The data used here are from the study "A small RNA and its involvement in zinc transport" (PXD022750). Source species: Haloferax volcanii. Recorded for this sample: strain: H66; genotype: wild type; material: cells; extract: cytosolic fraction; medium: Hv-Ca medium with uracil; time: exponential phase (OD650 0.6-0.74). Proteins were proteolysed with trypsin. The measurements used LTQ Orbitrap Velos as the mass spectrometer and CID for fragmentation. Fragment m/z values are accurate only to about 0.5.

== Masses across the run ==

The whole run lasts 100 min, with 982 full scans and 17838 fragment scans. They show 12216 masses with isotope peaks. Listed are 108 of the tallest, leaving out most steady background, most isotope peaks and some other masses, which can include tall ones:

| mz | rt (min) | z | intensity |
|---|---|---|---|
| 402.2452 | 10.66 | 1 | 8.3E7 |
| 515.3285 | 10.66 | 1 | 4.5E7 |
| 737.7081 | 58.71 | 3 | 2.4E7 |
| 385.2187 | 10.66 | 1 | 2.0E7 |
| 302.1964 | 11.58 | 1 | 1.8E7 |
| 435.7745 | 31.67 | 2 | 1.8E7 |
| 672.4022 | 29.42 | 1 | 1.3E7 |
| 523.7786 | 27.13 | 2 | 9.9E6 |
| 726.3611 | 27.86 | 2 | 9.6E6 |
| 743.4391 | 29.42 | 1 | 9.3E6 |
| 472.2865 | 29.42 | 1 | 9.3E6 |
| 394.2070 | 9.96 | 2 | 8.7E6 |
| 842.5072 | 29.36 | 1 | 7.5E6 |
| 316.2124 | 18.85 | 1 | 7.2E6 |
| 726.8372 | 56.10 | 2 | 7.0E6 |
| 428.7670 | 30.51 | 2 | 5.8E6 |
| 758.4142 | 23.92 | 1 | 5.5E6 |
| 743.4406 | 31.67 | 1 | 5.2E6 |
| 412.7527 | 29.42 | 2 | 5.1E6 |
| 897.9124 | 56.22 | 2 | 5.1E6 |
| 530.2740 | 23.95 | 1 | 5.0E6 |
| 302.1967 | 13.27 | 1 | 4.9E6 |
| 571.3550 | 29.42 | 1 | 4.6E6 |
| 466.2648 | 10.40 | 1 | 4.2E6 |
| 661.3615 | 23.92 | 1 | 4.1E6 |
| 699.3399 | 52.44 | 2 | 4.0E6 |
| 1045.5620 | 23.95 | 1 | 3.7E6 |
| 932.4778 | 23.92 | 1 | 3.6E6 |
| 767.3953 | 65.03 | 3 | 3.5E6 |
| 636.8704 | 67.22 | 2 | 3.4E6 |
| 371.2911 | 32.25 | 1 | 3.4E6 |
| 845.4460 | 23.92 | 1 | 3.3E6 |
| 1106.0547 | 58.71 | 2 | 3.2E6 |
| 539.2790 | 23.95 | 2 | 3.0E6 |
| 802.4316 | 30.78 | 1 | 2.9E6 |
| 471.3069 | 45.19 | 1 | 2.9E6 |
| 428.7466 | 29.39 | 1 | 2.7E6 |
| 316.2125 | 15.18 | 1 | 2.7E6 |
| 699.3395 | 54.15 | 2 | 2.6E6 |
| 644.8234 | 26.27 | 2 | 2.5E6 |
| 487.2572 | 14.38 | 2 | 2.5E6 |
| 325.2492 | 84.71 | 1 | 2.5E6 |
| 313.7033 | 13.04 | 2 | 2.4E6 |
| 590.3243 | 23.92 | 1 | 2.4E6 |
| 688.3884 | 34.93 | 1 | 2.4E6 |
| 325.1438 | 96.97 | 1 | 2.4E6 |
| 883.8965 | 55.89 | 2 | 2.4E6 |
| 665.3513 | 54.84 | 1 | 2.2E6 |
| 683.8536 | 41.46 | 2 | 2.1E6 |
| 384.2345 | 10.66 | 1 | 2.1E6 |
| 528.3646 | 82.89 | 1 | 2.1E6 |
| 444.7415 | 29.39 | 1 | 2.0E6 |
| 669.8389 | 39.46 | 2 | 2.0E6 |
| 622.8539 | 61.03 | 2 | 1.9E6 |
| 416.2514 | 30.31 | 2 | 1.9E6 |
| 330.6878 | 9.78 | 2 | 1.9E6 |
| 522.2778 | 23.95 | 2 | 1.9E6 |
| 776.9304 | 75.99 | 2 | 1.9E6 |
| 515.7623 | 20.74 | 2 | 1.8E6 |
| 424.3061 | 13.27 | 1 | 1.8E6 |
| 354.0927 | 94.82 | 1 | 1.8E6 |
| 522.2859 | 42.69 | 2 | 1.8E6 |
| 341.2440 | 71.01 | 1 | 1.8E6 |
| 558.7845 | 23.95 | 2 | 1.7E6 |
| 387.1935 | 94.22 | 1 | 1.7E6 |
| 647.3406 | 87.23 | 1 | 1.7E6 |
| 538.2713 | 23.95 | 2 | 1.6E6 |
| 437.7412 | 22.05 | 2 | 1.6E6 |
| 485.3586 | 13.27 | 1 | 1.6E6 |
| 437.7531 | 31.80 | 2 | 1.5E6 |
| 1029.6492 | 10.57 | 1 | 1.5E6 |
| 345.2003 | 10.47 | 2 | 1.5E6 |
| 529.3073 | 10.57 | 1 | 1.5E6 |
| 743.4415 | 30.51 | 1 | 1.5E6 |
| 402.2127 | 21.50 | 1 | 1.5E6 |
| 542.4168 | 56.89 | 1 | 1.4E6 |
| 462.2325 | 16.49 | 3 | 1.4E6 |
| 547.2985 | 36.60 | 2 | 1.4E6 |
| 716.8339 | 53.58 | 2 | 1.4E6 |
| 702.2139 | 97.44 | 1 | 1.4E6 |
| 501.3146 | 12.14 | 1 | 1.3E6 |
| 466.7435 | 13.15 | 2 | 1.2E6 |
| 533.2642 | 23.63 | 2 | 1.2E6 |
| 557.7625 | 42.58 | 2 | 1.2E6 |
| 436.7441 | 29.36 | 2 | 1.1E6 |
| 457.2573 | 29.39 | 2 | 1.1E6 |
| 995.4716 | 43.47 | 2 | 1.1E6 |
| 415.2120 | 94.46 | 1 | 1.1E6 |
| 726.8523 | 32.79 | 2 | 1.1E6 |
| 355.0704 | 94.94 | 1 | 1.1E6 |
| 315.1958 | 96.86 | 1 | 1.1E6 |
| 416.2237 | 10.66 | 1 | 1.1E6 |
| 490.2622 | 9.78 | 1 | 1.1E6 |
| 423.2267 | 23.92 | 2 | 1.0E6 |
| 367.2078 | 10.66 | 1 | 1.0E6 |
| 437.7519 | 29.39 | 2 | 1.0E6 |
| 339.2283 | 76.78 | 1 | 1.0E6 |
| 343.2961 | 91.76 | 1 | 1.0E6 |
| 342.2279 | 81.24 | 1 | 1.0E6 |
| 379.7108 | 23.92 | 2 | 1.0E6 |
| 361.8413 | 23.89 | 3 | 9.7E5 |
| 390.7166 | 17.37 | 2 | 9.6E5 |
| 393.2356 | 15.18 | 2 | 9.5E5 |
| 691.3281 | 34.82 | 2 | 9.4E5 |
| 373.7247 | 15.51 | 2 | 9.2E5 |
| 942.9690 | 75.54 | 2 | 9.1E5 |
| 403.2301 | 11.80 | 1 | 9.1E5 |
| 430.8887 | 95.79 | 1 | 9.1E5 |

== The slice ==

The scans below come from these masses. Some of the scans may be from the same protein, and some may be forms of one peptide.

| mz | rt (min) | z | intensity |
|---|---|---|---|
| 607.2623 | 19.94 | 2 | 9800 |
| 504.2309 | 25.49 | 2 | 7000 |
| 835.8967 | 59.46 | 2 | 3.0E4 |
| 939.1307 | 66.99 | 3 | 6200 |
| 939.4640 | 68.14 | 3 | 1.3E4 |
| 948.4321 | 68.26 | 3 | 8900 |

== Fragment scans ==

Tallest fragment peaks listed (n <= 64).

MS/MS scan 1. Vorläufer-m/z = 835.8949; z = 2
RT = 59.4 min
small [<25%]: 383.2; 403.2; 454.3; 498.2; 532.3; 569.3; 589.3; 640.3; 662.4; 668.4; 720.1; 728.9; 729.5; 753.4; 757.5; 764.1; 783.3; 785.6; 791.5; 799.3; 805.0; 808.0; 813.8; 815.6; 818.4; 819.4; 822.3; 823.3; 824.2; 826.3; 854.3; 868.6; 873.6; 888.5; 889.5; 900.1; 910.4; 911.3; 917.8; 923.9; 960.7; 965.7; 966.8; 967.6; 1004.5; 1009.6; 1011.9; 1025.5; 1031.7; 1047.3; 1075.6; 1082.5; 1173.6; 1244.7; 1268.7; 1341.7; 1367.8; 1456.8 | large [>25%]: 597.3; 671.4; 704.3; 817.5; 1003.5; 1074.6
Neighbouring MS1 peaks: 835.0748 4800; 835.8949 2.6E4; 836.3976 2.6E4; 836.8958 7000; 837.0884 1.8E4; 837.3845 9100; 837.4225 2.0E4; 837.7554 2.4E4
Peptide candidates:
- DVDPAVADALDGEVER (99%)
Source protein: Serine hydroxymethyltransferase (glyA1, D4GXG2)
Marked peaks: 1074.6 (y10), 671.4 (y13++), 1003.5 (y9), 597.3 (b6), 704.3 (y6), 817.5 (y7), 589.3 (y5), 728.9 (y14++), 1173.6 (y11), 668.4 (b7), 967.6 (b10), 888.5 (y8), 854.3 (b9), 1082.5 (b11), 1341.7 (y13), 1075.6 (y10 isotope), 818.4 (y7 isotope), 783.3 (b8), 498.2 (b5), 1268.7 (b13), 403.2 (y3), 1004.5 (y9 isotope), 1456.8 (y14), 569.3 (a6), 1367.8 (b14), 640.3 (a7), 532.3 (y4), 1244.7 (y12), 889.5 (y8 isotope)

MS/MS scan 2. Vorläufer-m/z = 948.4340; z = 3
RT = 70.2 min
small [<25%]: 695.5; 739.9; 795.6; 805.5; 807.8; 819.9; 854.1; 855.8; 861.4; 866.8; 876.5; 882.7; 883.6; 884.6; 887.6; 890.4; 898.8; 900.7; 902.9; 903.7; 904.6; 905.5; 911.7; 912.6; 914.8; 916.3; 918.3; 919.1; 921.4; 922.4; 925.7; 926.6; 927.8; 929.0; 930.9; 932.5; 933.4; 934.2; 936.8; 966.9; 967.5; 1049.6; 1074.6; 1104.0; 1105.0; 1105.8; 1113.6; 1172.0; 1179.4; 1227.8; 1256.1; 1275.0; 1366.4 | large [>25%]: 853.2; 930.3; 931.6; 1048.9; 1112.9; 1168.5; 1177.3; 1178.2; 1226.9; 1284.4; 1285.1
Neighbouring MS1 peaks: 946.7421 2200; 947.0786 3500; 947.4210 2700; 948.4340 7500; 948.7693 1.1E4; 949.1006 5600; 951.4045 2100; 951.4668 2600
Peptide candidates:
- LYDVEQYEVDAETGHIDYDQLAEK (99%)
Source protein: Serine hydroxymethyltransferase (glyA1, D4GXG2)
Marked peaks: 1284.4 (y22++ or b22++), 1177.3 (y20++), 1048.9 (y18++), 1112.9 (y19++), 853.2 (y15++), 795.6 (y14++), 966.9 (y17++), 695.5 (y12++)

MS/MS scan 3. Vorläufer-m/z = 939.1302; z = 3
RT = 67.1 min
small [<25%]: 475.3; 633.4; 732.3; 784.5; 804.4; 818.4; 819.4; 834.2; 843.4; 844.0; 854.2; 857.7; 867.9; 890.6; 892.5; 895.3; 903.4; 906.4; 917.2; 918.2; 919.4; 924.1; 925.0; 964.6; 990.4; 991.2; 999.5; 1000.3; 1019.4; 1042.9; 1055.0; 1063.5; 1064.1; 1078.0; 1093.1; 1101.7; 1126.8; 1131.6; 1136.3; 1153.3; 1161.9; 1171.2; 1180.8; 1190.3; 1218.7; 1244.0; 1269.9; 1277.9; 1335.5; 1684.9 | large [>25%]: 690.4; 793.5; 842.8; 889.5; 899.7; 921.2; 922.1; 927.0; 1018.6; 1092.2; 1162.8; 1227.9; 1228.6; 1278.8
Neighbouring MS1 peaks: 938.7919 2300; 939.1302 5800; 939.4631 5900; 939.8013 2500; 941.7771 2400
Peptide candidates:
- DTLAM[Oxidation]IASENHVSEAVLEAQGSALTNK (99%)
Source protein: Serine hydroxymethyltransferase (glyA1, D4GXG2)
Marked peaks: 1227.9 (b24++), 1092.2 (b21++), 690.4 (y7), 899.7 (b17++), 842.8 (b16++), 889.5 (y9), 793.5 (b15++), 1018.6 (y10), 999.5 (b19++ or y19++), 1063.5 (b20++), 1218.7 (b24-H2O++), 633.4 (y6), 1171.2 (b23++), 818.4 (y8), 1131.6 (y11), 890.6 (y9 isotope), 784.5 (b15-H2O++), 1684.9 (b16), 732.3 (b7), 475.3 (y4), 1042.9 (y20++), 1019.4 (y10 isotope), 1078.0 (y21++), 1244.0 (y24++)

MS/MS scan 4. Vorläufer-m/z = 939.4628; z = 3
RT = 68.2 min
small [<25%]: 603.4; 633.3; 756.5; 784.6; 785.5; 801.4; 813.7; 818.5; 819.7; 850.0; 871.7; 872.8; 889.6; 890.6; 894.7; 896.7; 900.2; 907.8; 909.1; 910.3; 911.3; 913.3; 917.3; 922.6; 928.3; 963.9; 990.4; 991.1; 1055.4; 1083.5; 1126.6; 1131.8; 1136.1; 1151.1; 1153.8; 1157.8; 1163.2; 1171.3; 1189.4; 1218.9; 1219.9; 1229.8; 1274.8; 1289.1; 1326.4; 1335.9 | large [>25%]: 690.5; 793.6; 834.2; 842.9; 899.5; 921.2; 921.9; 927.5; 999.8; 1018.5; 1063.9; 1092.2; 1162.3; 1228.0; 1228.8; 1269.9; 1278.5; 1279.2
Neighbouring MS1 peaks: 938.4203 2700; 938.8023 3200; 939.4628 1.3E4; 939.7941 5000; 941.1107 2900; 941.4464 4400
Peptide candidates:
- DTLAM[Oxidation]IASENHVSEAVLEAQGSALTNK at M+1 (85%)
Source protein: Serine hydroxymethyltransferase (glyA1, D4GXG2)
Marked peaks: 1228.0 (b24++), 1278.5 (b25++), 1092.2 (b21++), 1162.3 (b23-H2O++), 1063.9 (b20++), 793.6 (b15++), 690.5 (y7), 999.8 (b19++), 899.5 (b17++), 842.9 (b16++), 1018.5 (y10), 889.6 (y9), 1171.3 (b23++), 818.5 (y8), 1131.8 (y11), 801.4 (b8-H2O or y8-NH3)

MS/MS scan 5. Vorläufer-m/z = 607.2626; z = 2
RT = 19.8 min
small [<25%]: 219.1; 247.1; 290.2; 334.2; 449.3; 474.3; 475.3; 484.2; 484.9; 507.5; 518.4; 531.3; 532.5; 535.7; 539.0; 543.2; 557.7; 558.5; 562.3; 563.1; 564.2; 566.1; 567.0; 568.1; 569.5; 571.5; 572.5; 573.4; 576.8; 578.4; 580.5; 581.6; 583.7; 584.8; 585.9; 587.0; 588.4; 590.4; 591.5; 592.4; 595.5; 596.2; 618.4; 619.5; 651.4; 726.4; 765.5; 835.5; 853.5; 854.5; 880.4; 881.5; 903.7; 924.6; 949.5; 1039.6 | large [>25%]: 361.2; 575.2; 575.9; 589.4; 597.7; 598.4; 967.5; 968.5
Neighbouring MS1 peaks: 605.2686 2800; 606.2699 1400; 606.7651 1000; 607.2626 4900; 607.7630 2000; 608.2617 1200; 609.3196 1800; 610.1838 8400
Peptide candidates:
- M[Oxidation]VSDM[Oxidation]SGIADR (99%)
Source protein: NuoM family protein (JK351_10415, A0A8T5CEA4)
Marked peaks: 967.5 (y9), 598.4 (prec-H2O++), 361.2 (y3), 968.5 (y9 isotope), 880.4 (y8), 219.1 (a2), 618.4 (y6), 596.2 (b5), 765.5 (y7), 531.3 (y5), 247.1 (b2), 853.5 (b8), 949.5 (y9-H2O), 881.5 (y8 isotope), 290.2 (y2), 1039.6 (b10), 474.3 (y4), 924.6 (b9), 619.5 (y6 isotope), 835.5 (b8-H2O), 334.2 (b3), 449.3 (b4)

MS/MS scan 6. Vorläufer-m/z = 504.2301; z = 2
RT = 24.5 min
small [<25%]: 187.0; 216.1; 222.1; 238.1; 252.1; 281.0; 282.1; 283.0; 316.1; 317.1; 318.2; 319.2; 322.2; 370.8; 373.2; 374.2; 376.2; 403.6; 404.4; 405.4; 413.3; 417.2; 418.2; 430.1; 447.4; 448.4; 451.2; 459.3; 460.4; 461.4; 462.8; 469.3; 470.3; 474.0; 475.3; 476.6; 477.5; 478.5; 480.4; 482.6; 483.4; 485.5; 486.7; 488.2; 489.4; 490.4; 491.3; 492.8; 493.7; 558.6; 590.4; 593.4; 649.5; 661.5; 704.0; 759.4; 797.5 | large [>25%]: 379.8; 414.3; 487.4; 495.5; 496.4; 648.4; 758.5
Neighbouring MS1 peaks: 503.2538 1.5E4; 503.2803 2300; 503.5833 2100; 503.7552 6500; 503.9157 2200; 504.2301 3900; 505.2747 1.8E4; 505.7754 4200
Peptide candidates: unassigned

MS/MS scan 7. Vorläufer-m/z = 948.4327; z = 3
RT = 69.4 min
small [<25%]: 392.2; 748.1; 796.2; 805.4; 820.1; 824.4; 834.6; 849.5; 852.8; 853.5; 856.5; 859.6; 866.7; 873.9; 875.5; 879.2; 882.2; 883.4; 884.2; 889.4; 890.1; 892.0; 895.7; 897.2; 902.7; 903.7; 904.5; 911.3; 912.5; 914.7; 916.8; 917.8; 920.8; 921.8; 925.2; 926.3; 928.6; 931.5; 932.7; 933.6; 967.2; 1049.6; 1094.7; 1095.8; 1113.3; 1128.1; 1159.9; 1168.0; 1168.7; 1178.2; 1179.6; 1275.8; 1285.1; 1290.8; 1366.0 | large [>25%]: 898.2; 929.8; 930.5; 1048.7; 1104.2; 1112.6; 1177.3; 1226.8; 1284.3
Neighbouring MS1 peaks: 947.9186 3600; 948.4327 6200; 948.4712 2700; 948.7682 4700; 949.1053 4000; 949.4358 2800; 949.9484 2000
The same precursor as scan 2. Shared peaks include that scan's y15++, y17++, y18++, y19++ and y20++.
Peptide candidates:
- LYDVEQYEVDAETGHIDYDQLAEK (99%)
Source protein: Serine hydroxymethyltransferase (glyA1, D4GXG2)
Marked peaks: 1177.3 (y20++), 1284.3 (y22++), 1048.7 (y18++), 1112.6 (y19++), 1226.8 (y21++), 911.3 (b7), 902.7 (y16++), 852.8 (y15++), 967.2 (y17++), 1168.0 (y20-H2O++), 392.2 (b3), 1094.7 (y9), 1095.8 (y9 isotope), 875.5 (b15++)

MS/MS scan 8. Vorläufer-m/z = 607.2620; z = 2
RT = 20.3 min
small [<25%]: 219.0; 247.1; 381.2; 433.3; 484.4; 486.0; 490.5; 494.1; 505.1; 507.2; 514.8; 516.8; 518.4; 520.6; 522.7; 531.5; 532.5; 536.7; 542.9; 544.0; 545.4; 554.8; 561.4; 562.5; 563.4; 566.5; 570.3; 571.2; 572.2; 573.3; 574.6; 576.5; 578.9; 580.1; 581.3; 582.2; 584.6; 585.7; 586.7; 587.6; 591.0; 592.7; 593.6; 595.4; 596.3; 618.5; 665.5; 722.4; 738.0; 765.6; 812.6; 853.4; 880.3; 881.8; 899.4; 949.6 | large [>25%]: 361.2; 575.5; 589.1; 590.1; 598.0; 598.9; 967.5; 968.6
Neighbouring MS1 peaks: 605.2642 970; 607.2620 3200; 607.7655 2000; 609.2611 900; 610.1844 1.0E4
The same precursor as scan 5 and at about the same time. The peaks in common include scan 5's b2, b8, y3, y6 and y9.
Peptide candidates:
- M[Oxidation]VSDM[Oxidation]SGIADR (99%)
Source protein: NuoM family protein (JK351_10415, A0A8T5CEA4)
Marked peaks: 598.0 (prec-H2O++), 967.5 (y9), 968.6 (y9 isotope), 361.2 (y3), 853.4 (b8), 618.5 (y6), 484.4 (y9++), 247.1 (b2), 949.6 (y9-H2O), 722.4 (b7-H2O)

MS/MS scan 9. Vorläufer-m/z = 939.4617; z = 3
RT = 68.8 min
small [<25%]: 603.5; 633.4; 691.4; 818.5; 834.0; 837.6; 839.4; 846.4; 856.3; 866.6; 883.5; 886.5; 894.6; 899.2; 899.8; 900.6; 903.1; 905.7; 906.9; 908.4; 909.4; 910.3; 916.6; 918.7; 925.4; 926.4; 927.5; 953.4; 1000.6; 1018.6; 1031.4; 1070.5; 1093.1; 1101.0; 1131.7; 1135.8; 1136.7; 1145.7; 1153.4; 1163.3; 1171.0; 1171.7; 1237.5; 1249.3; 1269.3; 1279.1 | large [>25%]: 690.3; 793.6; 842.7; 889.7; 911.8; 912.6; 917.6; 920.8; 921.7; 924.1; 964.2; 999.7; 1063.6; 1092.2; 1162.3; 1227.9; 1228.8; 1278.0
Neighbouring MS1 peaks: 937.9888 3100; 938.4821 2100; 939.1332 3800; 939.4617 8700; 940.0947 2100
Peptide candidates:
- DTLAM[Oxidation]IASENHVSEAVLEAQGSALTNK at M+1 (80%)
- DTLAM[Oxidation]IASEN[Deamidated]HVSEAVLEAQGSALTNK (10%)
Deamidation and a 13C precursor both add about 1 Da.
Source protein: Serine hydroxymethyltransferase (glyA1, D4GXG2)
Marked peaks under the best match: 1227.9 (b24++), 1162.3 (b23-H2O++), 690.3 (y7), 1092.2 (b21++), 793.6 (b15++), 1063.6 (b20++), 1278.0 (b25++), 964.2 (b18++), 889.7 (y9), 818.5 (y8), 1135.8 (b22++), 633.4 (y6), 1131.7 (y11), 899.8 (b17++), 691.4 (y7 isotope), 1018.6 (y10)

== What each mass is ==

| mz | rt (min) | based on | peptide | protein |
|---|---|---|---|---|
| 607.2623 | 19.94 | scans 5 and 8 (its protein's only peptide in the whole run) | M[Oxidation]VSDM[Oxidation]SGIADR | NuoM family protein (A0A8T5CEA4) (rests on one peptide) |
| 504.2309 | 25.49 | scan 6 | no label | - |
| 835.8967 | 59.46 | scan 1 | DVDPAVADALDGEVER | glyA1 |
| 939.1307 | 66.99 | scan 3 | DTLAM[Oxidation]IASENHVSEAVLEAQGSALTNK | glyA1 |
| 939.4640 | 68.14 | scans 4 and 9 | DTLAM[Oxidation]IASENHVSEAVLEAQGSALTNK at M+1 | glyA1 |
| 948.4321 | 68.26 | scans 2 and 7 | LYDVEQYEVDAETGHIDYDQLAEK | glyA1 |

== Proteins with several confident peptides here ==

- Scans 1, 2, 3, 4, 7 and 9: 3 peptides of Serine hydroxymethyltransferase (glyA1, D4GXG2). These scans cover residues 8-23, 26-52 and 137-160 of its 415 residues.